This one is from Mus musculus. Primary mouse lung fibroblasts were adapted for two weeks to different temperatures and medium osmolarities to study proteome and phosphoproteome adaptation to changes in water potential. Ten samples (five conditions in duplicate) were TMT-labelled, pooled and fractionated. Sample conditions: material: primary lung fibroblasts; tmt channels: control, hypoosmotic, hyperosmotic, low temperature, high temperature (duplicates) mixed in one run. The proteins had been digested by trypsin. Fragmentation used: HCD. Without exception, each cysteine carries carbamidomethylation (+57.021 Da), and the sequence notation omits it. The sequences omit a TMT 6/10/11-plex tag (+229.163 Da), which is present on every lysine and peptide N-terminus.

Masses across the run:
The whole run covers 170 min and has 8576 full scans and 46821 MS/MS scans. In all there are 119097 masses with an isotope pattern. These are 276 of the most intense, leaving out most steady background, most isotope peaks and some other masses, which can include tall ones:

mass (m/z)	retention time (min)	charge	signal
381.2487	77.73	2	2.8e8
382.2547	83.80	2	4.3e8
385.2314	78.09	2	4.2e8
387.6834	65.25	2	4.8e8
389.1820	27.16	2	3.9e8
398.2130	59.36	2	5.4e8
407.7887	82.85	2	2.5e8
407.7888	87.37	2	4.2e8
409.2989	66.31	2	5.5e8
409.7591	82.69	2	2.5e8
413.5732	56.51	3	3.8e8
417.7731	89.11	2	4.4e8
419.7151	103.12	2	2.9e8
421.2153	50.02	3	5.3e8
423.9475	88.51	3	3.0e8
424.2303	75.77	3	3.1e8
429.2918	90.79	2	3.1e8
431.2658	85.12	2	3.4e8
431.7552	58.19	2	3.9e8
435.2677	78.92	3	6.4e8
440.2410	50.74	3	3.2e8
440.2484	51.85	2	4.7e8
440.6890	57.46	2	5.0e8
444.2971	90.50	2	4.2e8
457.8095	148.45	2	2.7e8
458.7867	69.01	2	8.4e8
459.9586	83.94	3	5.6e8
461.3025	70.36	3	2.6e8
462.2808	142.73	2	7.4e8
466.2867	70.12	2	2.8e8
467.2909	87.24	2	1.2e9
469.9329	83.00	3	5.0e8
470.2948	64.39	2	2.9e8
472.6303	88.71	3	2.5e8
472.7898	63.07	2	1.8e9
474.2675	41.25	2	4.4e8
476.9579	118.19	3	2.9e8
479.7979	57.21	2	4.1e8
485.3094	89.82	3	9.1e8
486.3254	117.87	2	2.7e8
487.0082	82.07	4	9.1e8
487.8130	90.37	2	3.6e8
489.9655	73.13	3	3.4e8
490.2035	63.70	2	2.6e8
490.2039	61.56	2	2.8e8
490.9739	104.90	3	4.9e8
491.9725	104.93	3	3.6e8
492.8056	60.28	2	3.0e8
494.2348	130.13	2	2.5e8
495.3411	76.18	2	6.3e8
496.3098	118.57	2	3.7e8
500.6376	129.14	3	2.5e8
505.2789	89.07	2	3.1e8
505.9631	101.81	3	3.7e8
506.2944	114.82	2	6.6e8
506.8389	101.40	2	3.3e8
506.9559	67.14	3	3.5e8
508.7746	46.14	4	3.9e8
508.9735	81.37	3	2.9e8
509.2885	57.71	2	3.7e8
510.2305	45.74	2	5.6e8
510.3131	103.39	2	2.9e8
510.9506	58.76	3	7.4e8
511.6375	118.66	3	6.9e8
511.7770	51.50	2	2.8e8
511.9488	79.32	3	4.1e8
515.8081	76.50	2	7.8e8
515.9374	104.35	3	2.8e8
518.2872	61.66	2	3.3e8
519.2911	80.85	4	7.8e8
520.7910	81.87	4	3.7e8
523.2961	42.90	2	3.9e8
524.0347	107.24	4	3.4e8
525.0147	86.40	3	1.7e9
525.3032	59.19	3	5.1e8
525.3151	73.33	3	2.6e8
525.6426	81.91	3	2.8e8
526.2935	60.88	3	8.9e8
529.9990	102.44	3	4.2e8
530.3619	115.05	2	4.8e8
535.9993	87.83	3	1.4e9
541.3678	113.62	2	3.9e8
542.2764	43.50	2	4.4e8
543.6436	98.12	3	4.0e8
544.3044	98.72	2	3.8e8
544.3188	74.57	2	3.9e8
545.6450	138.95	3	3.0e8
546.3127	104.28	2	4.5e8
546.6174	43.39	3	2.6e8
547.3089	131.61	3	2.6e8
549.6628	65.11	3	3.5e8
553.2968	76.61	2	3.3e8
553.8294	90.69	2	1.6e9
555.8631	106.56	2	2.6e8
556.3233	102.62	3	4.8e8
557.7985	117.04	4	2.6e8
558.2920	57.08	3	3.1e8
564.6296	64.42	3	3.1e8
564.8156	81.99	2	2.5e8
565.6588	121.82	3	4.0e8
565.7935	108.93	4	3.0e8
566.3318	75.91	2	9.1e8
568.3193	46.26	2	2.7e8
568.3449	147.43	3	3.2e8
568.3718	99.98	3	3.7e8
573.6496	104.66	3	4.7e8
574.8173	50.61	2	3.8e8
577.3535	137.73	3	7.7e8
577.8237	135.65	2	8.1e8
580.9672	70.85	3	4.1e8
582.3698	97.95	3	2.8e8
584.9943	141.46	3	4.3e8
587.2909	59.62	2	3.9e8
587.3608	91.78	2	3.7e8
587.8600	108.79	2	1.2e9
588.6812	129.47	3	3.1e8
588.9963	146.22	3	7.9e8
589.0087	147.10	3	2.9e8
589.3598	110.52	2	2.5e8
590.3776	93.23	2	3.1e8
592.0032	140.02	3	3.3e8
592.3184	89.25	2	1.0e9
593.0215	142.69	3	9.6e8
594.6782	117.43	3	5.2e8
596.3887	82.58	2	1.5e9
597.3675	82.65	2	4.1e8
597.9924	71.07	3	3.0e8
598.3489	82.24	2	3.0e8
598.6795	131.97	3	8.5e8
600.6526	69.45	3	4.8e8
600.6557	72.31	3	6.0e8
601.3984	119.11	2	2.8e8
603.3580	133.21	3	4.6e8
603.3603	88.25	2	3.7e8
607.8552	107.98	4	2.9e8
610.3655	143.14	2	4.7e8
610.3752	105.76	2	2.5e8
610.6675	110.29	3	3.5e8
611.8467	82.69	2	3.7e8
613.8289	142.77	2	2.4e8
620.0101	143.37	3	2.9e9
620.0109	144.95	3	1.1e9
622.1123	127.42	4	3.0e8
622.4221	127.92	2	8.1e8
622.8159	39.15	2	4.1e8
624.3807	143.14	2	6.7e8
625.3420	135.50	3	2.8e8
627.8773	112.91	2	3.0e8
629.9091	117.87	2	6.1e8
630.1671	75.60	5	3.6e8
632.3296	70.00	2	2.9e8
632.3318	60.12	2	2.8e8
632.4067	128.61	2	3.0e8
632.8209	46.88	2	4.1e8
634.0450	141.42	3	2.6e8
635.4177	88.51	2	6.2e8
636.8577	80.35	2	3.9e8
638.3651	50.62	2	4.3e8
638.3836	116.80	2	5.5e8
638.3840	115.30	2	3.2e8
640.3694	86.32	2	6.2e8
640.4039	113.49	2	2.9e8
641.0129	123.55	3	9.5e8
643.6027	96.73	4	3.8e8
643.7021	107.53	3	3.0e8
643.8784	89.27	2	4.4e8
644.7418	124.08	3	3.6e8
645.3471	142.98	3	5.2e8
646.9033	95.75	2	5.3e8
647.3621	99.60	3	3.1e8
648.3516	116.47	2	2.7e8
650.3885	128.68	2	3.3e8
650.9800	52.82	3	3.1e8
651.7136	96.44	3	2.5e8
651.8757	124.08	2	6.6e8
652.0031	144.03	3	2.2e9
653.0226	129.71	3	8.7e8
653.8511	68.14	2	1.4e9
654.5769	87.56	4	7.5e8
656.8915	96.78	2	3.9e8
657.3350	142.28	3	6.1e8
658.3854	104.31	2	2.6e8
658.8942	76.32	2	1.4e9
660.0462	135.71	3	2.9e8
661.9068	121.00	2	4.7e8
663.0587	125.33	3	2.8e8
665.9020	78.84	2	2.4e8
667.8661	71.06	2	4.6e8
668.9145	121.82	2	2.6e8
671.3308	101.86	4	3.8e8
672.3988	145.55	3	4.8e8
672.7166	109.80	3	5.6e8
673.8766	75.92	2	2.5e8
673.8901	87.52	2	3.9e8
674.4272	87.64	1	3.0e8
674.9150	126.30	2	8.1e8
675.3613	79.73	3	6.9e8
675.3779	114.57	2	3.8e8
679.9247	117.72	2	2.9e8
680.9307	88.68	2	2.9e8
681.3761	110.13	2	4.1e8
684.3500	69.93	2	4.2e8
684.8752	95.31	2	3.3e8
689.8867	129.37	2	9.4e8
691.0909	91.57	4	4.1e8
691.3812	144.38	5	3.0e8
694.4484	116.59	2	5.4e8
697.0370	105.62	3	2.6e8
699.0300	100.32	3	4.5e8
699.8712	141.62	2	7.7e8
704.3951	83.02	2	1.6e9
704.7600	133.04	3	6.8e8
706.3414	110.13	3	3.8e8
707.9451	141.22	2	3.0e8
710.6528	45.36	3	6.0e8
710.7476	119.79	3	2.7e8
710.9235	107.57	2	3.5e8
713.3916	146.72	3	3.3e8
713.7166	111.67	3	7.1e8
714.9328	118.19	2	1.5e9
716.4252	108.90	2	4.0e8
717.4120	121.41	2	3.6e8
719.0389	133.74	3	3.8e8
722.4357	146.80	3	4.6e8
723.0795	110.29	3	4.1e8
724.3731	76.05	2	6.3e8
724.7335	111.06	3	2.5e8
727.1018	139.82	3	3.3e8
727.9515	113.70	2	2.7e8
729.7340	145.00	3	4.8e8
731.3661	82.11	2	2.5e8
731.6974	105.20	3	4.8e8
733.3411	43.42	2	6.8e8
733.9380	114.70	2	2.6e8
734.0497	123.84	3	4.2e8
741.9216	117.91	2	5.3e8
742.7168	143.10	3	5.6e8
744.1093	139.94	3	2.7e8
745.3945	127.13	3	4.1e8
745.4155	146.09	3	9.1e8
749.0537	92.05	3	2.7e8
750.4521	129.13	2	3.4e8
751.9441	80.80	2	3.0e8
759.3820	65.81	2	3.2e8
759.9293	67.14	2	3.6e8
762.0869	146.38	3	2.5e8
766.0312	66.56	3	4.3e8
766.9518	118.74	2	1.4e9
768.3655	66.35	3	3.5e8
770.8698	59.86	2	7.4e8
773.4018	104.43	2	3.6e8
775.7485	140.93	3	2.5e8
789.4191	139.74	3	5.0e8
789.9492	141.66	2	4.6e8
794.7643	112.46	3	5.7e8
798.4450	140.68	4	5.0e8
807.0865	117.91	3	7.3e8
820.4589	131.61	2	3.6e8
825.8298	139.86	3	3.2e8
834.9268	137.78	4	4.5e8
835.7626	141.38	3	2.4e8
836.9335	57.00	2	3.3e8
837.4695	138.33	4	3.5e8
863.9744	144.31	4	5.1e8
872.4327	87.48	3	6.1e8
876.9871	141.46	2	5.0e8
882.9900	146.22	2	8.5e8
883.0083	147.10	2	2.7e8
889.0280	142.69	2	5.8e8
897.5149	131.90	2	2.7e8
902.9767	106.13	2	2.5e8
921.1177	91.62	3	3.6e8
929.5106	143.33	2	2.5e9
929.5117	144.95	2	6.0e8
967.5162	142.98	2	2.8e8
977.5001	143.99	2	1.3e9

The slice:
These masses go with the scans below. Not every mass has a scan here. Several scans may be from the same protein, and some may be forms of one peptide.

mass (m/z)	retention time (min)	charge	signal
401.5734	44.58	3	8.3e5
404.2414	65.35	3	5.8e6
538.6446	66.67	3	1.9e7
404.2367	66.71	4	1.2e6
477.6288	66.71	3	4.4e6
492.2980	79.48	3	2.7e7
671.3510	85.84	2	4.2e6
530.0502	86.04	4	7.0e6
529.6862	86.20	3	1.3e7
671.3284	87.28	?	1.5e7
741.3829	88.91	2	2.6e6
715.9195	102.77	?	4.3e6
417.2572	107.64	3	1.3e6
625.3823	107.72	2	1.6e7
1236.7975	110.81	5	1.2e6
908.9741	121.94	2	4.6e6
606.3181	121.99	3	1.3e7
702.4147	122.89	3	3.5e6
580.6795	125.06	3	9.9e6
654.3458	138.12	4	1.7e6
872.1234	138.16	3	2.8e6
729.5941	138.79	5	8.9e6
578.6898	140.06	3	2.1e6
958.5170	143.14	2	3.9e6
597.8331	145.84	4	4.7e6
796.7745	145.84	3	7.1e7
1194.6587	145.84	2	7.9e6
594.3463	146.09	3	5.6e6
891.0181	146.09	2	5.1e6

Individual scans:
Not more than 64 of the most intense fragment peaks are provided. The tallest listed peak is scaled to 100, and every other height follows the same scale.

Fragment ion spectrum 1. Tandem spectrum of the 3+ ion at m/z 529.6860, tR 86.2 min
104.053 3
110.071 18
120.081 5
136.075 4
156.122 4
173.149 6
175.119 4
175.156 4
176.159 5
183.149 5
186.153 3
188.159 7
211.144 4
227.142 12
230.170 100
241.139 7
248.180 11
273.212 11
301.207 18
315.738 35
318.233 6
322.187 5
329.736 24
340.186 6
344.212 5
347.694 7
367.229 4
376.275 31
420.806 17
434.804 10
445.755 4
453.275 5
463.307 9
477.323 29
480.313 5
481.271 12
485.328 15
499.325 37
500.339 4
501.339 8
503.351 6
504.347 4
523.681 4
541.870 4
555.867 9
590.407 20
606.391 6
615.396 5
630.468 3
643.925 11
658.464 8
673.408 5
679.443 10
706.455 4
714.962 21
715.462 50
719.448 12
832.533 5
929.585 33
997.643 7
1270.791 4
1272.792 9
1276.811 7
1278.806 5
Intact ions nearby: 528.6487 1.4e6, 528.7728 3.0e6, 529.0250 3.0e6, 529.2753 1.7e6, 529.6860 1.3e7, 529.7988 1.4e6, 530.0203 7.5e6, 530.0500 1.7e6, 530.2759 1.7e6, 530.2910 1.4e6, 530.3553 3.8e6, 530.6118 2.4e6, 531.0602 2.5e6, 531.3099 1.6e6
Annotation: 376.275 (y1 +K), 477.323 (y2 +T), 590.407 (y3 +I), 719.448 (y4 +E), 832.533 (y5 +L), 929.585 (y6 +P), 643.925 (y7^2+ +K), 301.207 (b1 +A), 658.464 (b2 +K), 329.736 (b2^2+), 434.804 (b4^2+ +PL), 997.643 (b5 +E), 499.325 (b5^2+), 555.867 (b6^2+ +I), 606.391 (b7^2+ +T), 273.212 (a1), 630.468 (a2), 523.681 (p-18^3+), 340.186 (int. PLE), 230.170 (whole tag)
Rank 1: AKPLEITK, 0.99
From: E3 ubiquitin-protein ligase listerin (Ltn1, Q6A009)

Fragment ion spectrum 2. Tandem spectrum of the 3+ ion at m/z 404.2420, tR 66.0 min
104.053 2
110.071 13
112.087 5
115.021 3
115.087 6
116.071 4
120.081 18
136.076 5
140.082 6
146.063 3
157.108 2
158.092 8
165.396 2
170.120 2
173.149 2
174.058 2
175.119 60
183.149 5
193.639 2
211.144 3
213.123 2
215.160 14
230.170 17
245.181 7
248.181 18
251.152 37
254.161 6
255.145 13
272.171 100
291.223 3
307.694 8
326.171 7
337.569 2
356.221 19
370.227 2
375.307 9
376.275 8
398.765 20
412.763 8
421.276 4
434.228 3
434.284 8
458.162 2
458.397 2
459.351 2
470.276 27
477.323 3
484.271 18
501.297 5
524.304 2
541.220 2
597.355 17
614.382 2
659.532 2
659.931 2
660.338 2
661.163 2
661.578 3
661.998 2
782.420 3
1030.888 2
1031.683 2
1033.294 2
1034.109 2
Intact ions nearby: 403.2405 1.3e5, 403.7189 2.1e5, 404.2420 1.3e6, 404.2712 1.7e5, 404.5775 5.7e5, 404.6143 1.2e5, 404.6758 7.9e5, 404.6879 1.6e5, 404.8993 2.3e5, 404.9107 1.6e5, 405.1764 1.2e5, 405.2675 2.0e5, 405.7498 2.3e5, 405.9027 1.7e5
Annotation: 175.119 (y1 +R), 272.171 (y2 +P), 193.639 (b1^2+ +R), 501.297 (b2 +D), 251.152 (b2^2+), 614.382 (b3 +L), 307.694 (b3^2+), 356.221 (b4^2+ +P), 412.763 (b5^2+ +L), 470.276 (b6^2+ +D), 157.108 (y1-18), 158.092 (y1-17), 254.161 (y2-18), 255.145 (y2-17), 484.271 (b2-17), 597.355 (b3-17), 183.149 (int. LP-28), 211.144 (int. LP), 326.171 (int. DLP), 112.087 (imm(R-17)), 230.170 (whole tag)
Rank 1: RDLPLDPR, 0.99
From: Transport and Golgi organization protein 1 homolog (Mia3, Q8BI84)

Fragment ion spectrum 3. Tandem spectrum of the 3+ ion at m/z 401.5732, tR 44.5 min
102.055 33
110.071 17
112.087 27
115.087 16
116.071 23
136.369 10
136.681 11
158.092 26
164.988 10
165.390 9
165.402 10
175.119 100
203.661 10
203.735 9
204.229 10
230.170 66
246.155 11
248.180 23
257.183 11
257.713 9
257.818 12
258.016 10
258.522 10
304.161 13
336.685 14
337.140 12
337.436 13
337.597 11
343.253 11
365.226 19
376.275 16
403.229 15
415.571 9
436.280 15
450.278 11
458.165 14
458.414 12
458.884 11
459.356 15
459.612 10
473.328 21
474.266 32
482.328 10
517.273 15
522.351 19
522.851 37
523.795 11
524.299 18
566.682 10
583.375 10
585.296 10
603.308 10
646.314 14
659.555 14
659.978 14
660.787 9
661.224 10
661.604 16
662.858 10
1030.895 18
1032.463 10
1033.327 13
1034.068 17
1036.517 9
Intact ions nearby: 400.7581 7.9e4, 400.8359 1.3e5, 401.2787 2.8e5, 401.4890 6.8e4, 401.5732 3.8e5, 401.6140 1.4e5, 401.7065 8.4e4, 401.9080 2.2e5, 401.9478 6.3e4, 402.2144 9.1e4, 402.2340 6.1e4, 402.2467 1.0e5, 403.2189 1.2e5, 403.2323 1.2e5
Annotation: 175.119 (y1 +R), 304.161 (y2 +E), 403.229 (y3 +V), 474.266 (y4 +A), 603.308 (y5 +E), 343.253 (b1 +L), 365.226 (b4^2+ +RTE), 450.278 (b6^2+ +AV), 158.092 (y1-17), 585.296 (y5-18), 482.328 (b2-17), 583.375 (b3-17), 102.055 (imm(E)), 112.087 (imm(R-17)), 230.170 (whole tag)
Rank 1: LRTEAVER, 0.99
From: UBX domain-containing protein 6 (Ubxn6, Q99PL6)

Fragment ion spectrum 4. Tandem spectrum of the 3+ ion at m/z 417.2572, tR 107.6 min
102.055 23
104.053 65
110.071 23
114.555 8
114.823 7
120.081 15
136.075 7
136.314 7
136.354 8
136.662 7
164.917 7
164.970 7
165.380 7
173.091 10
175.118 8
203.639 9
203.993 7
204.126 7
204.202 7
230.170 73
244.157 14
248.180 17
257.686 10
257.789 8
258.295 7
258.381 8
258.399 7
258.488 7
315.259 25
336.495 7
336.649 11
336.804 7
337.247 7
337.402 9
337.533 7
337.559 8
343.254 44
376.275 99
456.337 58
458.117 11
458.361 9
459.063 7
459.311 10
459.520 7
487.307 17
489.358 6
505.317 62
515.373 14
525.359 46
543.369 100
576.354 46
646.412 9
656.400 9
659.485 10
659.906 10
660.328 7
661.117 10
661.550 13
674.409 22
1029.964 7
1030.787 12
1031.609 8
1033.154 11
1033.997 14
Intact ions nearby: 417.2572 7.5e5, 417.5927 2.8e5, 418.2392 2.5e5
Annotation: 376.275 (y1 +K), 505.317 (y2 +E), 576.354 (y3 +A), 343.254 (b1 +I), 456.337 (b2 +L), 543.369 (b3 +S), 674.409 (b4 +M), 487.307 (y2-18), 244.157 (y2-18^2+), 525.359 (b3-18), 656.400 (b4-18), 315.259 (a1), 515.373 (a3), 646.412 (a4), 102.055 (imm(E)), 104.053 (imm(M)), 230.170 (whole tag)
Rank 1: ILSMAEK, 0.99
From: Transport and Golgi organization protein 1 homolog (Mia3, Q8BI84)

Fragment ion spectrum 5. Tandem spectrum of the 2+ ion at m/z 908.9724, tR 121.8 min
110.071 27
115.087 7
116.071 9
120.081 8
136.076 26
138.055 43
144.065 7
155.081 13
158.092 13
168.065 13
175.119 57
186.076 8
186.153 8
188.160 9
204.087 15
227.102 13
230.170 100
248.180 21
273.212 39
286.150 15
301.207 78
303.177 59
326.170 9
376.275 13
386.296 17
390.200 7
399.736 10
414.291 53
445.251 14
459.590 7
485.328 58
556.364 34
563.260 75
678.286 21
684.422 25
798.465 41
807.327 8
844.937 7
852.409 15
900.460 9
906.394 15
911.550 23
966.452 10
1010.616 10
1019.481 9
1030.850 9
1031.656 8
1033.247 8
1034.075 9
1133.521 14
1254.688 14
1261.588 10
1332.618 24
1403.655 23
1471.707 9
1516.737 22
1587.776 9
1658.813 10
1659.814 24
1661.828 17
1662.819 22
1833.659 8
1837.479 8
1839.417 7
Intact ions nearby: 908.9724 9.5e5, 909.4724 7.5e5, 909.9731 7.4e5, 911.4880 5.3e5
Annotation: 175.119 (y1 +R), 303.177 (y2 +Q), 563.260 (y4 +ME), 678.286 (y5 +D), 807.327 (y6 +E), 906.394 (y7 +V), 1019.481 (y8 +I), 1133.521 (y9 +N), 1261.588 (y10 +Q), 1332.618 (y11 +A), 1403.655 (y12 +A), 1516.737 (y13 +L), 301.207 (b1 +A), 414.291 (b2 +L), 485.328 (b3 +A), 556.364 (b4 +A), 684.422 (b5 +Q), 798.465 (b6 +N), 911.550 (b7 +I), 1010.616 (b8 +V), 1254.688 (b10 +ED), 158.092 (y1-17), 286.150 (y2-17), 273.212 (a1), 386.296 (a2), 900.460 (p-17^2+), 230.170 (whole tag)
Rank 1: ALAAQNIVEDMEQR, 0.99
From: UDP-N-acetylhexosamine pyrophosphorylase (Uap1, Q91YN5)

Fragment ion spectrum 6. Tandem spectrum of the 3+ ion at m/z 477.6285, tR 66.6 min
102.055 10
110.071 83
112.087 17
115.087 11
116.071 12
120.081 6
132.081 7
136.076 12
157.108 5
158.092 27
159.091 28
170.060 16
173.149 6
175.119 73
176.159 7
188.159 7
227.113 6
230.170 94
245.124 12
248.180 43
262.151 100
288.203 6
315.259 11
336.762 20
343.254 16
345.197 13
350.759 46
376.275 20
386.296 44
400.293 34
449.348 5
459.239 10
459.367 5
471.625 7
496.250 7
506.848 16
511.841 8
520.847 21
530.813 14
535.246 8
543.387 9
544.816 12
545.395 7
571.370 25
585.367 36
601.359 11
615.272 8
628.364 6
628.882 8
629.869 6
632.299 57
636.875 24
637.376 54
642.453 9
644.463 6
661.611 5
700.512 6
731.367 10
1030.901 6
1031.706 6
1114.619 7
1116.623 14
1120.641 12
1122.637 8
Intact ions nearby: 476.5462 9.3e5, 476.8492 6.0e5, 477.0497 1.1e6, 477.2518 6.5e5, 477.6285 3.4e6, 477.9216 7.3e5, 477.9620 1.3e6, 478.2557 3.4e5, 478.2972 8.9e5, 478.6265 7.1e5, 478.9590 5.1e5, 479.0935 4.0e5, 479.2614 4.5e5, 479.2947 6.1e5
Annotation: 175.119 (y1 +R), 262.151 (y2 +S), 535.246 (y5 +GSE), 632.299 (y6 +P), 731.367 (y7 +V), 544.816 (y8^2+ +K), 343.254 (b1 +L), 700.512 (b2 +K), 350.759 (b2^2+), 400.293 (b3^2+ +V), 520.847 (b6^2+ +PGS), 585.367 (b7^2+ +E), 628.882 (b8^2+ +S), 157.108 (y1-18), 158.092 (y1-17), 245.124 (y2-17), 615.272 (y6-17), 511.841 (b6-18^2+), 315.259 (a1), 471.625 (p-18^3+), 102.055 (imm(E)), 112.087 (imm(R-17)), 230.170 (whole tag)
Rank 1: LKVPGSESR, 0.99
From: Transport and Golgi organization protein 1 homolog (Mia3, Q8BI84)

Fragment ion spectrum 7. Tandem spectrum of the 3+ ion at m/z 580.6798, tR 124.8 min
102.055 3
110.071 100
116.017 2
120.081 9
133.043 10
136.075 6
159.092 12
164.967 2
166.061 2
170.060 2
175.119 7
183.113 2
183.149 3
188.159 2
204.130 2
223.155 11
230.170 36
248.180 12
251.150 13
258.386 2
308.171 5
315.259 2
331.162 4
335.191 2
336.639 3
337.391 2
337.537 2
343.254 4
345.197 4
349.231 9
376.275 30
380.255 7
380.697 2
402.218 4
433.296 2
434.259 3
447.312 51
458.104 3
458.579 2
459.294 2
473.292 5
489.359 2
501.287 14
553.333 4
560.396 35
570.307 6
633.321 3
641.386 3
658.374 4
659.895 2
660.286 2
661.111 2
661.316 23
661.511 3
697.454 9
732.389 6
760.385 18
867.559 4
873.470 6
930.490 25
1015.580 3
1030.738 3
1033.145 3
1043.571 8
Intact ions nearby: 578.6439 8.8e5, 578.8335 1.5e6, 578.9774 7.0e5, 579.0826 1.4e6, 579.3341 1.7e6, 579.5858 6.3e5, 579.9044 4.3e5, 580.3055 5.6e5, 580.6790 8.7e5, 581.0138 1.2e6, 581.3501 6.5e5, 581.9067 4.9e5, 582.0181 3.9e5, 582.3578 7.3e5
Annotation: 376.275 (y1 +K), 447.312 (y2 +A), 560.396 (y3 +L), 697.454 (y4 +H), 349.231 (y4^2+), 867.559 (y6 +GL), 345.197 (b1 +D), 402.218 (b2 +G), 501.287 (b3 +V), 661.316 (b4 +C), 760.385 (b5 +V), 873.470 (b6 +L), 930.490 (b7 +G), 1043.571 (b8 +L), 473.292 (a3), 633.321 (a4), 732.389 (a5), 1015.580 (a8), 223.155 (int. LH-28), 251.150 (int. LH), 308.171 (int. GLH), 110.071 (imm(H)), 133.043 (imm(C(cam))), 230.170 (whole tag)
Rank 1: DGVCVLGLHLAK, 0.99
From: Nucleoporin NUP188 (Nup188, Q6ZQH8)

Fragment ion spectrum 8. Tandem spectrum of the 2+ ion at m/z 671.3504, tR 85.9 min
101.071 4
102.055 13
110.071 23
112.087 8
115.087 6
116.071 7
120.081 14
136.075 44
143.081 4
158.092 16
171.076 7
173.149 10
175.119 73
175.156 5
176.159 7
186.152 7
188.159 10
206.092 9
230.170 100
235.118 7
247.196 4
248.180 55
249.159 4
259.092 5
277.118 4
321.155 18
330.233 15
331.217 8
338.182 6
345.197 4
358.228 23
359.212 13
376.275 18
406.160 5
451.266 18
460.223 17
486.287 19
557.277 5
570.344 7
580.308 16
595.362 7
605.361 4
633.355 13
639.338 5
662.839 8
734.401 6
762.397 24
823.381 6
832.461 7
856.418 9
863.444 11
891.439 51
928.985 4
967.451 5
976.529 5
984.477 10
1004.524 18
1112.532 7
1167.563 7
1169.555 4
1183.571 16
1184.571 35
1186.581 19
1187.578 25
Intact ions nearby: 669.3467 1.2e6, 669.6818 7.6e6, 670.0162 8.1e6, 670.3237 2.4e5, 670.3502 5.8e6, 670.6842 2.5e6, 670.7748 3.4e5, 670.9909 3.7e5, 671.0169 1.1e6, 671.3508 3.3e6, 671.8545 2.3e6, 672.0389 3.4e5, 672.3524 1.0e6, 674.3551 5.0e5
Annotation: 175.119 (y1 +R), 338.182 (y2 +Y), 451.266 (y3 +L), 580.308 (y4 +E), 856.418 (y6 +FE), 984.477 (y7 +Q), 358.228 (b1 +Q), 486.287 (b2 +Q), 633.355 (b3 +F), 762.397 (b4 +E), 891.439 (b5 +E), 1004.524 (b6 +L), 158.092 (y1-17), 321.155 (y2-17), 967.451 (y7-17), 330.233 (a1), 605.361 (a3), 734.401 (a4), 863.444 (a5), 976.529 (a6), 662.839 (p-17^2+), 259.092 (int. EE), 277.118 (int. FE), 406.160 (int. FEE), 101.071 (imm(Q)), 102.055 (imm(E)), 112.087 (imm(R-17)), 120.081 (imm(F)), 136.075 (imm(Y)), 230.170 (whole tag)
Rank 1: QQFEELYR, 0.99
From: Nucleoporin NUP188 (Nup188, Q6ZQH8)

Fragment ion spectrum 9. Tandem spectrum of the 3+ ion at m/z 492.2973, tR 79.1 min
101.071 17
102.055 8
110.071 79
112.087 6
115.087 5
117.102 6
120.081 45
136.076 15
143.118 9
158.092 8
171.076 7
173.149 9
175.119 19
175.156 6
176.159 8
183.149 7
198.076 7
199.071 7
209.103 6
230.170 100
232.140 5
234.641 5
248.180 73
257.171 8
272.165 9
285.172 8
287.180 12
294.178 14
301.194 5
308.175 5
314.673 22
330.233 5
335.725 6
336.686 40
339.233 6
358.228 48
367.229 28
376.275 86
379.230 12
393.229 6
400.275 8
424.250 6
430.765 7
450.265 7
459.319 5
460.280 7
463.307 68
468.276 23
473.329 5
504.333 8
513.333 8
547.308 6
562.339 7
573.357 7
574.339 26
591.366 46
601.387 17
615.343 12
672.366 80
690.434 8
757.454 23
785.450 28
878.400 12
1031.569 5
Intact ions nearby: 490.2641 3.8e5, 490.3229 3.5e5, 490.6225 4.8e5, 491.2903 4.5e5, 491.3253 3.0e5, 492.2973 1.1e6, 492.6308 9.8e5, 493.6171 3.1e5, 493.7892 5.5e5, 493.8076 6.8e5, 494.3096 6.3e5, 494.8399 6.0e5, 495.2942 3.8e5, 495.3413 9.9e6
Annotation: 376.275 (y1 +K), 463.307 (y2 +S), 591.366 (y3 +Q), 690.434 (y4 +V), 367.229 (b1 +H), 468.276 (b2 +T), 234.641 (b2^2+), 615.343 (b3 +F), 308.175 (b3^2+), 672.366 (b4 +G), 336.686 (b4^2+), 785.450 (b5 +L), 393.229 (b5^2+), 573.357 (y3-18), 574.339 (y3-17), 287.180 (y3-18^2+), 450.265 (b2-18), 339.233 (a1), 757.454 (a5), 101.071 (imm(Q)), 110.071 (imm(H)), 120.081 (imm(F)), 230.170 (whole tag)
Rank 1: HTFGLVQSK, 0.99
From: Transmembrane protein 205 (Tmem205, Q91XE8)

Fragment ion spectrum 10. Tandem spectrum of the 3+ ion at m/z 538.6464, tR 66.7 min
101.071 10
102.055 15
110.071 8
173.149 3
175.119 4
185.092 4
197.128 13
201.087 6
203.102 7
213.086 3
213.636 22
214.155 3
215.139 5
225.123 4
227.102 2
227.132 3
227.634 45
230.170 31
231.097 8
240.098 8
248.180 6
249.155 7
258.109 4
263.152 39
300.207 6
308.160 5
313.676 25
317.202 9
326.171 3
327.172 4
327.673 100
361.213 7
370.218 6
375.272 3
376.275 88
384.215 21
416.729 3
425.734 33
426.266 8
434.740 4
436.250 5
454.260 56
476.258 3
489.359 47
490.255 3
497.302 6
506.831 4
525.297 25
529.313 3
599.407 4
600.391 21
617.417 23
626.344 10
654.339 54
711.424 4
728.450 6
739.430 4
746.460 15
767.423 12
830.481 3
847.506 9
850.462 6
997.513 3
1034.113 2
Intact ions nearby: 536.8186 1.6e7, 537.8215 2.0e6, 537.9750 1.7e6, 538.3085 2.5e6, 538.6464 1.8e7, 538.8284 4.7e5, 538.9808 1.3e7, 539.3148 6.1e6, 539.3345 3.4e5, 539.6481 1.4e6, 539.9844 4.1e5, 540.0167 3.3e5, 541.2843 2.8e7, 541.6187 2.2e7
Annotation: 376.275 (y1 +K), 489.359 (y2 +I), 617.417 (y3 +Q), 746.460 (y4 +E), 847.506 (y5 +T), 317.202 (b1 +S), 454.260 (b2 +H), 227.634 (b2^2+), 525.297 (b3 +A), 263.152 (b3^2+), 654.339 (b4 +E), 327.673 (b4^2+), 767.423 (b5 +L), 384.215 (b5^2+), 434.740 (b6^2+ +T), 997.513 (b7 +E), 599.407 (y3-18), 600.391 (y3-17), 728.450 (y4-18), 830.481 (y5-17), 436.250 (b2-18), 850.462 (b6-18), 425.734 (b6-18^2+), 490.255 (b7-18^2+), 426.266 (a2), 497.302 (a3), 626.344 (a4), 739.430 (a5), 197.128 (int. LT-18), 201.087 (int. AE), 203.102 (int. TE-28), 213.086 (int. TE-18), 215.139 (int. LT), 231.097 (int. TE), 240.098 (int. EQ-18), 258.109 (int. EQ), 101.071 (imm(Q)), 102.055 (imm(E)), 110.071 (imm(H)), 230.170 (whole tag)
Rank 1: SHAELTEQIK, 0.99
From: a variant or close relative of Transport and Golgi organization protein 1 homolog (Mia3, Q8BI84)

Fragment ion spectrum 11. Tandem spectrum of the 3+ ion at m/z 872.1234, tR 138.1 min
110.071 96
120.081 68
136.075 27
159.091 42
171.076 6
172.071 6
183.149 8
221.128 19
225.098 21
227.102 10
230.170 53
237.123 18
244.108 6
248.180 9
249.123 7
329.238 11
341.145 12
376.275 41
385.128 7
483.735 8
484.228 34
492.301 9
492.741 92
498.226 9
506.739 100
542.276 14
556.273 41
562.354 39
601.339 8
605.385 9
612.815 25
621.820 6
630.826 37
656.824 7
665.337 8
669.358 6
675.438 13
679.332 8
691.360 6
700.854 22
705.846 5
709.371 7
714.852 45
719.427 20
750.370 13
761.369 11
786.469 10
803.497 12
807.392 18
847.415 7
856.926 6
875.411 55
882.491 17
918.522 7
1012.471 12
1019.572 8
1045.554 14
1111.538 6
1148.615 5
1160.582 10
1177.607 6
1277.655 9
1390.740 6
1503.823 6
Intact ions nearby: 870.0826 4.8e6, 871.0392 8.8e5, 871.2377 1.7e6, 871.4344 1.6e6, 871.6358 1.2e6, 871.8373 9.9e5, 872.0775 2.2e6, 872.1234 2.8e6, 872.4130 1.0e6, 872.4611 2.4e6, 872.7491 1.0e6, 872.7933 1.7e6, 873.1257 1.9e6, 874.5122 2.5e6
Annotation: 376.275 (y1 +K), 562.354 (y2 +W), 675.438 (y3 +L), 803.497 (y4 +Q), 918.522 (y5 +D), 1019.572 (y6 +T), 1148.615 (y7 +E), 1277.655 (y8 +E), 1390.740 (y9 +I), 1503.823 (y10 +L), 601.339 (b3 +IEE), 761.369 (b4 +C), 875.411 (b5 +N), 1012.471 (b6 +H), 506.739 (b6^2+), 1111.538 (b7 +V), 556.273 (b7^2+), 612.815 (b8^2+ +L), 669.358 (b9^2+ +I), 786.469 (y4-17), 498.226 (b6-17^2+), 847.415 (a5), 110.071 (imm(H)), 159.091 (imm(W)), 230.170 (whole tag)
Rank 1: IEECNHVLIEETDQLWK, 0.99
From: Elongin-A (Eloa, Q8CB77)

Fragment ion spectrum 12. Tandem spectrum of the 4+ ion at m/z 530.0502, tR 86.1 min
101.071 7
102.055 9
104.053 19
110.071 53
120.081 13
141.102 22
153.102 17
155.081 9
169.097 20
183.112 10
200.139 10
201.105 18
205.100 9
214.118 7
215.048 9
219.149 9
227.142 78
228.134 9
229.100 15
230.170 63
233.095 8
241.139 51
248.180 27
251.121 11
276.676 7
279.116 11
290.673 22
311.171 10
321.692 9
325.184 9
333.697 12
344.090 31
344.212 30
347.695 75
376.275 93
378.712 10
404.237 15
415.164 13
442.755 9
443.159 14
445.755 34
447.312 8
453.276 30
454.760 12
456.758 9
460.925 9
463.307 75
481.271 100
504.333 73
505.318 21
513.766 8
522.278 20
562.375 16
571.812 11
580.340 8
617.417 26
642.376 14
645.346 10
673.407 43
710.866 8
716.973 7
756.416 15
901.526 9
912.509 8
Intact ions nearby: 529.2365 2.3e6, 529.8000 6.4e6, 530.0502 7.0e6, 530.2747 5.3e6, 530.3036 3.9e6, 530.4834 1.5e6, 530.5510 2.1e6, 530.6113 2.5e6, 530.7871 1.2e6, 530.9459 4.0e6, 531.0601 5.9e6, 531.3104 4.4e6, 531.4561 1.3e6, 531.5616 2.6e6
Annotation: 376.275 (y1 +K), 463.307 (y2 +S), 562.375 (y3 +V), 344.212 (b2 +GG), 481.271 (b3 +H), 241.139 (b3^2+), 580.340 (b4 +V), 290.673 (b4^2+), 347.695 (b5^2+ +N), 404.237 (b6^2+ +L), 454.760 (b7^2+ +T), 673.407 (y4-17), 445.755 (b7-18^2+), 453.276 (a3), 200.139 (int. NL-28), 214.118 (int. VN), 228.134 (int. NL), 101.071 (imm(Q)), 104.053 (imm(M)), 110.071 (imm(H)), 230.170 (whole tag)
Rank 1: GGHVNLTM[Oxidation]LGAMQVSK, 0.80; GGHVNLTMLGAM[Oxidation]QVSK, 0.10
Localization is not certain.
From: Succinyl-CoA:3-ketoacid coenzyme A transferase 1, mitochondrial (Oxct1, Q9D0K2)

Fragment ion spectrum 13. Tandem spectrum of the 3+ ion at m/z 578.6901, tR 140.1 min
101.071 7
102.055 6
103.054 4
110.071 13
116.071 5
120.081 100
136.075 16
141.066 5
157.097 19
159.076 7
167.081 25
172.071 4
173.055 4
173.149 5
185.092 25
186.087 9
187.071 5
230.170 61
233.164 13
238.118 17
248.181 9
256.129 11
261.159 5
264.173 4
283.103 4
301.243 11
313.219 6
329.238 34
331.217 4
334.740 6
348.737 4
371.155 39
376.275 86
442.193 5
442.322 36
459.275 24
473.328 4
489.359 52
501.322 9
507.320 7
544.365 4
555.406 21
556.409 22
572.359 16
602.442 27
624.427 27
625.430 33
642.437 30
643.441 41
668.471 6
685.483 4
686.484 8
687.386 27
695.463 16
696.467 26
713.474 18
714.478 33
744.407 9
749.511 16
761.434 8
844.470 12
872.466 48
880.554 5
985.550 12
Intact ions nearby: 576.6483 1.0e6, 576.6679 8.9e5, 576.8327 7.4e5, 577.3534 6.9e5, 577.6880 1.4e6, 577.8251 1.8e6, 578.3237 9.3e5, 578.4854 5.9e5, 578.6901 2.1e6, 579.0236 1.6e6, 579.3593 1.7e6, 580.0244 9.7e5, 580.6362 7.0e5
Annotation: 376.275 (y1 +K), 489.359 (y2 +I), 602.442 (y3 +L), 749.511 (y4 +F), 331.217 (b1 +T), 459.275 (b2 +Q), 572.359 (b3 +I), 687.386 (b4 +D), 744.407 (b5 +G), 872.466 (b6 +Q), 985.550 (b7 +L), 544.365 (a3), 844.470 (a6), 101.071 (imm(Q)), 120.081 (imm(F)), 230.170 (whole tag)
Rank 1: TQIDGQLFLIK, 0.99
From: Conserved oligomeric Golgi complex subunit 3 (Cog3, Q8CI04)

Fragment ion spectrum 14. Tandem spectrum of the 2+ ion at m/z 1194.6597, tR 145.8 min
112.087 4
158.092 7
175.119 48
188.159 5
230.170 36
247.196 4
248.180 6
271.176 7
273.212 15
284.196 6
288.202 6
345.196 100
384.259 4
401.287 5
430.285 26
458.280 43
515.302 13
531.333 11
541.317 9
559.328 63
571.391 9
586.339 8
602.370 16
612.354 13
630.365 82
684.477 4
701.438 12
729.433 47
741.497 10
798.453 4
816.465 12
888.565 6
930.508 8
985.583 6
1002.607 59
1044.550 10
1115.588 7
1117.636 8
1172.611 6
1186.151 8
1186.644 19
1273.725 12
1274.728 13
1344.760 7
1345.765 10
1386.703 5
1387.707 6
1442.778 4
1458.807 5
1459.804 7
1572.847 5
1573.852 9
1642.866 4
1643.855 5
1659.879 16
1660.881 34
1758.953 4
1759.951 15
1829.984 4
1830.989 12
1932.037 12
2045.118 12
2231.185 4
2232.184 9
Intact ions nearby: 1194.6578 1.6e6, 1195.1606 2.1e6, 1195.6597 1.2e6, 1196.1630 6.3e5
Annotation: 175.119 (y1 +R), 288.202 (y2 +L), 401.287 (y3 +L), 571.391 (y5 +GL), 684.477 (y6 +L), 741.497 (y7 +G), 888.565 (y8 +F), 1002.607 (y9 +N), 1117.636 (y10 +D), 1273.725 (y12 +GV), 1344.760 (y13 +A), 1458.807 (y14 +N), 1572.847 (y15 +N), 1659.879 (y16 +S), 1758.953 (y17 +V), 1829.984 (y18 +A), 345.196 (b1 +D), 458.280 (b2 +L), 559.328 (b3 +T), 630.365 (b4 +A), 729.433 (b5 +V), 816.465 (b6 +S), 930.508 (b7 +N), 1044.550 (b8 +N), 1115.588 (b9 +A), 1172.611 (b10 +G), 1386.703 (b12 +VD), 158.092 (y1-17), 271.176 (y2-17), 384.259 (y3-17), 985.583 (y9-17), 1642.866 (y16-17), 541.317 (b3-18), 612.354 (b4-18), 798.453 (b6-18), 430.285 (a2), 531.333 (a3), 602.370 (a4), 701.438 (a5), 1186.151 (p-17^2+), 284.196 (int. LGL), 112.087 (imm(R-17)), 230.170 (whole tag), 1186.644 (p-17^2+ M+1), 1274.728 (y12 M+1), 1345.765 (y13 M+1), 1387.707 (b12 M+1), 1459.804 (y14 M+1)
Rank 1: DLTAVSNNAGVDNFGLGLLLR, 0.99
From: Succinyl-CoA:3-ketoacid coenzyme A transferase 1, mitochondrial (Oxct1, Q9D0K2)

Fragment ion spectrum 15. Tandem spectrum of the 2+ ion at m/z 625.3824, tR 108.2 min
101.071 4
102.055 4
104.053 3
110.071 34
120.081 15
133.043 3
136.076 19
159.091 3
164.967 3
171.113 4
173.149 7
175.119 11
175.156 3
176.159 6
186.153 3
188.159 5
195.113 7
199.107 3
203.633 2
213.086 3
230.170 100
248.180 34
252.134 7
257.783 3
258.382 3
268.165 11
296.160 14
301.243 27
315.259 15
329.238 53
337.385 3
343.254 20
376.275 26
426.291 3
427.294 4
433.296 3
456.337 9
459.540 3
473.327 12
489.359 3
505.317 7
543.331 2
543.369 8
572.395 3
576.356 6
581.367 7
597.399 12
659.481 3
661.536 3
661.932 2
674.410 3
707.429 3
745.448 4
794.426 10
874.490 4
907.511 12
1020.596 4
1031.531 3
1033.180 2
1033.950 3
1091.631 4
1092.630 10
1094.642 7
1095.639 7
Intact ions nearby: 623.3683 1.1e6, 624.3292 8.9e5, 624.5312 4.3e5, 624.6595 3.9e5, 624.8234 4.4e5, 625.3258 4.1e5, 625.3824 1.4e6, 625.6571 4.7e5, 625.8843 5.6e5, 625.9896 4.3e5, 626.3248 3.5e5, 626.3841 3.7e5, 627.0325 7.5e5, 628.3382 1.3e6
Same neutral mass as scan 4, at another charge. Recurring here: that scan's b1, b2, b3, b4, y1, y2 and y3.
Annotation: 376.275 (y1 +K), 505.317 (y2 +E), 576.356 (y3 +A), 794.426 (y5 +SM), 907.511 (y6 +L), 343.254 (b1 +I), 456.337 (b2 +L), 543.369 (b3 +S), 674.410 (b4 +M), 745.448 (b5 +A), 874.490 (b6 +E), 315.259 (a1), 102.055 (imm(E)), 104.053 (imm(M)), 230.170 (whole tag)
Rank 1: ILSMAEK, 0.99
From: Transport and Golgi organization protein 1 homolog (Mia3, Q8BI84)

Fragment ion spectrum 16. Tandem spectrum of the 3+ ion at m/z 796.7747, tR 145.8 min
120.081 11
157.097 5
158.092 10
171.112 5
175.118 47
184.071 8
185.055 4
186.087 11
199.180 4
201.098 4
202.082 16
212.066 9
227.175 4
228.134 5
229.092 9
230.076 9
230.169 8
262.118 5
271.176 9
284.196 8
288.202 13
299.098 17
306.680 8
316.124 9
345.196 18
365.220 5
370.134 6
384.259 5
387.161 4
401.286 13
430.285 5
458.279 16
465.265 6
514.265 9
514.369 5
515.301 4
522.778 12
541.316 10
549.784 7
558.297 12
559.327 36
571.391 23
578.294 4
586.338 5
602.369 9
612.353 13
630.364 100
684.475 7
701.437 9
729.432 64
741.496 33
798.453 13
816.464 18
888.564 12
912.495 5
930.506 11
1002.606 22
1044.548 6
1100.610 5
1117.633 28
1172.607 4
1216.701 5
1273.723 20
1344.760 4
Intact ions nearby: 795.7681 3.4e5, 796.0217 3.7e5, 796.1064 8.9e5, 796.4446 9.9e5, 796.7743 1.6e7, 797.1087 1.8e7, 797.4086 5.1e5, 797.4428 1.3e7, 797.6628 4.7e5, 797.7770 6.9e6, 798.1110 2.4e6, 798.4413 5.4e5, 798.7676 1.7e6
Same neutral mass as scan 14, at another charge and at about the same time. The peaks in common include scan 14's y5, y6, y7, y8, y9, y10, y12 and y13.
Annotation: 175.118 (y1 +R), 288.202 (y2 +L), 401.286 (y3 +L), 514.369 (y4 +L), 571.391 (y5 +G), 684.475 (y6 +L), 741.496 (y7 +G), 888.564 (y8 +F), 1002.606 (y9 +N), 1117.633 (y10 +D), 1216.701 (y11 +V), 1273.723 (y12 +G), 1344.760 (y13 +A), 345.196 (b1 +D), 458.279 (b2 +L), 559.327 (b3 +T), 630.364 (b4 +A), 729.432 (b5 +V), 816.464 (b6 +S), 930.506 (b7 +N), 1044.548 (b8 +N), 1172.607 (b10 +AG), 158.092 (y1-17), 271.176 (y2-17), 384.259 (y3-17), 1100.610 (y10-17), 541.316 (b3-18), 612.353 (b4-18), 798.453 (b6-18), 912.495 (b7-18), 430.285 (a2), 602.369 (a4), 701.437 (a5), 157.097 (int. GV), 171.112 (int. AV), 184.071 (int. SN-18), 186.087 (int. NA), 199.180 (int. LL-28), 201.098 (int. NN-28), 202.082 (int. SN), 227.175 (int. LL), 228.134 (int. AGV), 229.092 (int. NN), 230.076 (int. DN), 262.118 (int. NF), 284.196 (int. LGL), 316.124 (int. SNN), 387.161 (int. SNNA), 120.081 (imm(F)), 230.169 (whole tag)
Rank 1: DLTAVSNNAGVDNFGLGLLLR, 0.99
From: Succinyl-CoA:3-ketoacid coenzyme A transferase 1, mitochondrial (Oxct1, Q9D0K2)

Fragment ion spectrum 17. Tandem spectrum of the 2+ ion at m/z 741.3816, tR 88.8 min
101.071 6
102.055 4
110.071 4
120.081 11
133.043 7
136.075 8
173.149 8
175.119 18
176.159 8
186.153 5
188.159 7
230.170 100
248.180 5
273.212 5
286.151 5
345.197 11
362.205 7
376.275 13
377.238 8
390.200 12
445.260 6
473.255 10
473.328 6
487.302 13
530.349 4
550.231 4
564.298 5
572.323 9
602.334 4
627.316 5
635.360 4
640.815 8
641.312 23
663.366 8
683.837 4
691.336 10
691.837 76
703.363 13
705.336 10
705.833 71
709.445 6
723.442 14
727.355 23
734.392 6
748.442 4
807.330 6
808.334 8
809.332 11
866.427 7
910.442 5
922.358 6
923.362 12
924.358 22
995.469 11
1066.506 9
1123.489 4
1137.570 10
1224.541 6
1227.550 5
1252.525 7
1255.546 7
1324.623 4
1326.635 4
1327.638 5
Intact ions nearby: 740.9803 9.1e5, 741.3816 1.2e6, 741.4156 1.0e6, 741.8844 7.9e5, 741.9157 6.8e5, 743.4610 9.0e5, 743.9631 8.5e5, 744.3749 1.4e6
Annotation: 175.119 (y1 +R), 487.302 (y4 +ALQ), 910.442 (y7 +MYE), 1137.570 (y9 +QV), 345.197 (b1 +D), 473.255 (b2 +Q), 572.323 (b3 +V), 703.363 (b4 +M), 866.427 (b5 +Y), 995.469 (b6 +E), 1066.506 (b7 +A), 286.151 (y2-17), 445.260 (a2), 101.071 (imm(Q)), 102.055 (imm(E)), 136.075 (imm(Y)), 230.170 (whole tag)
Rank 1: DQVMYEALQR, 0.99
From: Nuclear valosin-containing protein-like (Nvl, Q9DBY8)

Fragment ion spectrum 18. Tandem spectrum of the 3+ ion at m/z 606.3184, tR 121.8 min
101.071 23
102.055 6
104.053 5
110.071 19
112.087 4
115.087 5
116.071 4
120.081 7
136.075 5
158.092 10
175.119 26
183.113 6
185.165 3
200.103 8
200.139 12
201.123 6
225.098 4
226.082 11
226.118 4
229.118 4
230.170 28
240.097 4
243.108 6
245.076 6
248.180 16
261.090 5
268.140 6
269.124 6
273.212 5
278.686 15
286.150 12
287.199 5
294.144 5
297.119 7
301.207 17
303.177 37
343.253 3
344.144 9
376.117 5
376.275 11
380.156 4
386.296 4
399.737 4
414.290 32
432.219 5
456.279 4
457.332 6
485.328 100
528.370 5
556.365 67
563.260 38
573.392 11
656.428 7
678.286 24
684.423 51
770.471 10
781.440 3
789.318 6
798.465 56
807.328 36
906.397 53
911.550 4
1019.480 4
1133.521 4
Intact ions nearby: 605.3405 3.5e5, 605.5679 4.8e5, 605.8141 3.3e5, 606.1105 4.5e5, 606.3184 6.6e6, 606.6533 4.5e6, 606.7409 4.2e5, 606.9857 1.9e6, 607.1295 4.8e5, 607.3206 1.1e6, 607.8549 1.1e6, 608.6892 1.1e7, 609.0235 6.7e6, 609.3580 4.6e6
Same neutral mass as scan 5, in a different charge state and at about the same time. Recurring here: scan 5's y1, y2, y4, y5, y6, y7, y8 and y9.
Annotation: 175.119 (y1 +R), 303.177 (y2 +Q), 432.219 (y3 +E), 563.260 (y4 +M), 678.286 (y5 +D), 807.328 (y6 +E), 906.397 (y7 +V), 1019.480 (y8 +I), 1133.521 (y9 +N), 301.207 (b1 +A), 414.290 (b2 +L), 485.328 (b3 +A), 556.365 (b4 +A), 684.423 (b5 +Q), 798.465 (b6 +N), 911.550 (b7 +I), 158.092 (y1-17), 286.150 (y2-17), 789.318 (y6-18), 781.440 (b6-17), 273.212 (a1), 386.296 (a2), 457.332 (a3), 528.370 (a4), 656.428 (a5), 770.471 (a6), 200.103 (int. AQ), 201.123 (int. VE-28), 229.118 (int. VE), 243.108 (int. QN), 245.076 (int. ED), 261.090 (int. ME), 344.144 (int. VED), 376.117 (int. EDM), 101.071 (imm(Q)), 102.055 (imm(E)), 104.053 (imm(M)), 112.087 (imm(R-17)), 230.170 (whole tag)
Rank 1: ALAAQNIVEDMEQR, 0.99
From: UDP-N-acetylhexosamine pyrophosphorylase (Uap1, Q91YN5)

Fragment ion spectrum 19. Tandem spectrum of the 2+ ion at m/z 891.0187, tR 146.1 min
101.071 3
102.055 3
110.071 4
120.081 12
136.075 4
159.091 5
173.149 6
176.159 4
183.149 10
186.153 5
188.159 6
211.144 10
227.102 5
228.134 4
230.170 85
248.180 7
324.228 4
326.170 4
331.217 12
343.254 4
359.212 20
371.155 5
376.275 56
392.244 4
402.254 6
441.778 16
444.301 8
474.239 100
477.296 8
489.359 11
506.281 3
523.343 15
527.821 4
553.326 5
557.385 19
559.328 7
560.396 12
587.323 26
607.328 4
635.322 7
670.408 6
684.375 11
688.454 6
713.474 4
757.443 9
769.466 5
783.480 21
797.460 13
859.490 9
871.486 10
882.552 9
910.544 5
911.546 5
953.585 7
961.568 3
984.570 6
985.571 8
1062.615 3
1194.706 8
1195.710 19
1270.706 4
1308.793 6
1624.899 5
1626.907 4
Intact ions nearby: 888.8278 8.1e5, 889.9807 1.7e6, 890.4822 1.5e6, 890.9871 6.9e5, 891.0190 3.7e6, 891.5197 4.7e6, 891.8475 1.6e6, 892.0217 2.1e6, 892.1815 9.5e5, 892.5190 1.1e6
Annotation: 376.275 (y1 +K), 523.343 (y2 +F), 670.408 (y3 +F), 757.443 (y4 +S), 871.486 (y5 +N), 984.570 (y6 +I), 1194.706 (y8 +PI), 359.212 (b1 +E), 474.239 (b2 +D), 587.323 (b3 +L), 684.375 (b4 +P), 797.460 (b5 +I), 910.544 (b6 +I), 331.217 (a1), 559.328 (a3), 769.466 (a5), 882.552 (a6), 183.149 (int. LP-28), 211.144 (int. LP), 228.134 (int. IN), 324.228 (int. LPI), 326.170 (int. DLP), 102.055 (imm(E)), 120.081 (imm(F)), 230.170 (whole tag), 911.546 (b6 M+1)
Rank 1: EDLPIINSFFK, 0.99
From: Transport and Golgi organization protein 1 homolog (Mia3, Q8BI84)

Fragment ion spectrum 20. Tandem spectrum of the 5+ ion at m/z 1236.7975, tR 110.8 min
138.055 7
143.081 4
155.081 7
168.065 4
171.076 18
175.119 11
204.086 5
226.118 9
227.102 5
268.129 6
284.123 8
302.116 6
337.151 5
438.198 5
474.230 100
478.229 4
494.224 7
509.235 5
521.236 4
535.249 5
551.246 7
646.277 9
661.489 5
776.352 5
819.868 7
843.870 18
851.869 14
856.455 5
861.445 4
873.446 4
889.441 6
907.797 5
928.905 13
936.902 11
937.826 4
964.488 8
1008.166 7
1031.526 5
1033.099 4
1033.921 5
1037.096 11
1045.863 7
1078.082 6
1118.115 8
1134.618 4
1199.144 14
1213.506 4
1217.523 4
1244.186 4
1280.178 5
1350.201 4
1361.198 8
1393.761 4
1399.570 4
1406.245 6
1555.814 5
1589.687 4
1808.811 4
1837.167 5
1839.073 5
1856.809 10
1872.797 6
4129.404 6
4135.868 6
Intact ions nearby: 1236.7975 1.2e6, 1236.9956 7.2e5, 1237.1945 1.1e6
Annotation: nothing assigned
Rank 1: unidentified

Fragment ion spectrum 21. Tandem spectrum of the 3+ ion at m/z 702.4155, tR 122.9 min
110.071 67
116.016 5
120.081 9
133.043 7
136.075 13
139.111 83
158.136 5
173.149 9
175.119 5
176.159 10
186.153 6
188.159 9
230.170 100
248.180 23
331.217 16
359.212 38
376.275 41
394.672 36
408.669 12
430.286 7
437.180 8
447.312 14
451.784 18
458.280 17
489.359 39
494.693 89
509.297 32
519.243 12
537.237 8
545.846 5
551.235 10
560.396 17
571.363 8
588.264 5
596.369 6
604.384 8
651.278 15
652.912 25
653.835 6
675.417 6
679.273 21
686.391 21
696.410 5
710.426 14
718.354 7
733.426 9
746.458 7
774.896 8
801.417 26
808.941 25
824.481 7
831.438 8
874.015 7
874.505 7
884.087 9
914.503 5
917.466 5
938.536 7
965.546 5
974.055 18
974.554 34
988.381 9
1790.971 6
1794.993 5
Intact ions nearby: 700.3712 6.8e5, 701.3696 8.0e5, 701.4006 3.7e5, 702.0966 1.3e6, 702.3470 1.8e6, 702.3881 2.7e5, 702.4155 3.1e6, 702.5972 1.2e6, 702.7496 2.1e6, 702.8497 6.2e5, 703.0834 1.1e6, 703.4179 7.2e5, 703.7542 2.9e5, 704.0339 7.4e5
Annotation: 376.275 (y1 +K), 489.359 (y2 +L), 604.384 (y3 +D), 733.426 (y4 +E), 545.846 (y5^2+ +K), 596.369 (y6^2+ +T), 652.912 (y7^2+ +L), 710.426 (y8^2+ +D), 824.481 (y10^2+ +LD), 874.015 (y11^2+ +V), 359.212 (b1 +E), 458.280 (b2 +V), 571.363 (b3 +L), 686.391 (b4 +D), 801.417 (b5 +D), 914.503 (b6 +L), 808.941 (b10^2+), 331.217 (a1), 430.286 (a2), 696.410 (p-18^3+), 230.170 (whole tag)
Rank 1: EVLDDLTKEDLK, 0.99
From: E3 ubiquitin-protein ligase listerin (Ltn1, Q6A009)

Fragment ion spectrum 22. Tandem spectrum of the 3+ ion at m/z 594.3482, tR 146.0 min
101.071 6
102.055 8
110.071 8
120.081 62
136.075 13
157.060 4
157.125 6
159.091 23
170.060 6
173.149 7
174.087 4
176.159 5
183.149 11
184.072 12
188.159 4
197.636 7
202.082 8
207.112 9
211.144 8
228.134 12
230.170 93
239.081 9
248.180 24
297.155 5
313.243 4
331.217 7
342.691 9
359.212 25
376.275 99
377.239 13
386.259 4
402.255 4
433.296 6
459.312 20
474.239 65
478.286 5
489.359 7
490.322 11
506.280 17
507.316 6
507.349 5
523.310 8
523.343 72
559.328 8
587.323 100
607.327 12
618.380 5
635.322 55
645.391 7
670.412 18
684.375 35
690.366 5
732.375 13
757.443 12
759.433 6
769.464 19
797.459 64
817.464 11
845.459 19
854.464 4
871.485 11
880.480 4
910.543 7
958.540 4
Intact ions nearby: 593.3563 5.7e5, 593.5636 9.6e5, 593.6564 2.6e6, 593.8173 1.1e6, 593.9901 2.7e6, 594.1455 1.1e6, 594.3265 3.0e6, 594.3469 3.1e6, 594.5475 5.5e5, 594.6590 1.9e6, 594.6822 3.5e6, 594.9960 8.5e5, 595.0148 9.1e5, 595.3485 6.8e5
Same neutral mass as scan 19, at another charge and at about the same time. The peaks in common include that scan's b4, b5, b6, y1, y2, y3, y4 and y5.
Annotation: 376.275 (y1 +K), 523.343 (y2 +F), 670.412 (y3 +F), 757.443 (y4 +S), 871.485 (y5 +N), 359.212 (b1 +E), 474.239 (b2 +D), 587.323 (b3 +L), 684.375 (b4 +P), 797.459 (b5 +I), 910.543 (b6 +I), 854.464 (y5-17), 645.391 (y9-18^2+), 331.217 (a1), 559.328 (a3), 769.464 (a5), 174.087 (int. NS-28), 183.149 (int. LP-28), 184.072 (int. NS-18), 202.082 (int. NS), 211.144 (int. LP), 228.134 (int. IN), 102.055 (imm(E)), 120.081 (imm(F)), 230.170 (whole tag)
Rank 1: EDLPIINSFFK, 0.99
From: Transport and Golgi organization protein 1 homolog (Mia3, Q8BI84)

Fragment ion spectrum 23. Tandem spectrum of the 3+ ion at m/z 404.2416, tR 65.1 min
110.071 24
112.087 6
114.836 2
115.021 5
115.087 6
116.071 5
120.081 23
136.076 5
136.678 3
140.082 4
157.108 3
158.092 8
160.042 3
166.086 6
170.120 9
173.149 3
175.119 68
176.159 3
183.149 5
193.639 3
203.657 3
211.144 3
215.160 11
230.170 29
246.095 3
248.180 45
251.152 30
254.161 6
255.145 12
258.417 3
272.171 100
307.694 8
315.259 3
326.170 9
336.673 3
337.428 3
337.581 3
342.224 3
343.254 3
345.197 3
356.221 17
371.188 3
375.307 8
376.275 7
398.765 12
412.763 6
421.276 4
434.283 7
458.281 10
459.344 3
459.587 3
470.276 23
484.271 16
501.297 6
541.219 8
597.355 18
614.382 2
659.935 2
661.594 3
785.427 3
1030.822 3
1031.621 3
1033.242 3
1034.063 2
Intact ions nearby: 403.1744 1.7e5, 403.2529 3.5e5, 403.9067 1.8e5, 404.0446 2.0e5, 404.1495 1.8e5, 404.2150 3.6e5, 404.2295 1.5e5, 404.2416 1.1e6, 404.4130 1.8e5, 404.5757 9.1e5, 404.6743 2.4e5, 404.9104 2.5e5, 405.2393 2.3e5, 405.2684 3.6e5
Same precursor as scan 2. Recurring here: scan 2's b2^2+, b3, b3^2+, b4^2+, b5^2+, b6^2+, y1 and y2.
Annotation: 175.119 (y1 +R), 272.171 (y2 +P), 193.639 (b1^2+ +R), 501.297 (b2 +D), 251.152 (b2^2+), 614.382 (b3 +L), 307.694 (b3^2+), 356.221 (b4^2+ +P), 412.763 (b5^2+ +L), 470.276 (b6^2+ +D), 157.108 (y1-18), 158.092 (y1-17), 254.161 (y2-18), 255.145 (y2-17), 484.271 (b2-17), 597.355 (b3-17), 183.149 (int. LP-28), 211.144 (int. LP), 326.170 (int. DLP), 112.087 (imm(R-17)), 230.170 (whole tag)
Rank 1: RDLPLDPR, 0.99
From: Transport and Golgi organization protein 1 homolog (Mia3, Q8BI84)

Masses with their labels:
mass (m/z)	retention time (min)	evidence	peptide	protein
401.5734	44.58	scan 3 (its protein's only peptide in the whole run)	LRTEAVER	Ubxn6 (rests on one peptide)
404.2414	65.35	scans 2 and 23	RDLPLDPR	Mia3
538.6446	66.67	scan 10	SHAELTEQIK	a variant or close relative of Mia3
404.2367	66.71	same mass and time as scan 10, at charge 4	SHAELTEQIK	a variant or close relative of Mia3
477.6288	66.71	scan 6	LKVPGSESR	Mia3
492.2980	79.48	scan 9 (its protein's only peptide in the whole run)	HTFGLVQSK	Tmem205 (rests on one peptide)
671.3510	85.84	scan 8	QQFEELYR	Nup188
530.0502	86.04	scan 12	GGHVNLTM[Oxidation]LGAMQVSK (site uncertain)	Oxct1
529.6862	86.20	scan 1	AKPLEITK	Ltn1
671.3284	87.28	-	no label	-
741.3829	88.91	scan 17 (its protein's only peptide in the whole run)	DQVMYEALQR	Nvl (rests on one peptide)
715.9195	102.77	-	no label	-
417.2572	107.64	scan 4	ILSMAEK	Mia3
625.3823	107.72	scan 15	ILSMAEK	Mia3
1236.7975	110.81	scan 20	no label	-
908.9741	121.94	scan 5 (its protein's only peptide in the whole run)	ALAAQNIVEDMEQR	Uap1 (rests on one peptide)
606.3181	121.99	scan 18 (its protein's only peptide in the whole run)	ALAAQNIVEDMEQR	Uap1 (rests on one peptide)
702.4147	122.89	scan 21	EVLDDLTKEDLK	Ltn1
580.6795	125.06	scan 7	DGVCVLGLHLAK	Nup188
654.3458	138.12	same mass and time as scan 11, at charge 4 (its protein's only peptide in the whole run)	IEECNHVLIEETDQLWK	Eloa (rests on one peptide)
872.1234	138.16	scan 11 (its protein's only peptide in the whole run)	IEECNHVLIEETDQLWK	Eloa (rests on one peptide)
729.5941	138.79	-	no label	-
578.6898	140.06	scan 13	TQIDGQLFLIK	Cog3
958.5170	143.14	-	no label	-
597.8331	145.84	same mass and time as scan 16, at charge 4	DLTAVSNNAGVDNFGLGLLLR	Oxct1
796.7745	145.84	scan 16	DLTAVSNNAGVDNFGLGLLLR	Oxct1
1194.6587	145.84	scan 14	DLTAVSNNAGVDNFGLGLLLR	Oxct1
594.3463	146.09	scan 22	EDLPIINSFFK	Mia3
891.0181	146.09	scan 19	EDLPIINSFFK	Mia3

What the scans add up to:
- Scans 1 and 21: 2 peptides of E3 ubiquitin-protein ligase listerin (Ltn1, Q6A009). These scans cover residues 644-651 and 700-711 of its 1767 residues.
- Scans 2, 4, 6, 10, 15, 19, 22 and 23: 5 peptides of Transport and Golgi organization protein 1 homolog (Mia3, Q8BI84) or of its close relatives.
- Scans 7 and 8: 2 peptides of Nucleoporin NUP188 (Nup188, Q6ZQH8). These scans cover residues 175-182 and 1280-1291 of its 1759 residues.
- Scans 12, 14 and 16: 2 peptides of Succinyl-CoA:3-ketoacid coenzyme A transferase 1, mitochondrial (Oxct1, Q9D0K2). These scans cover residues 84-104 and 391-406 of its 520 residues.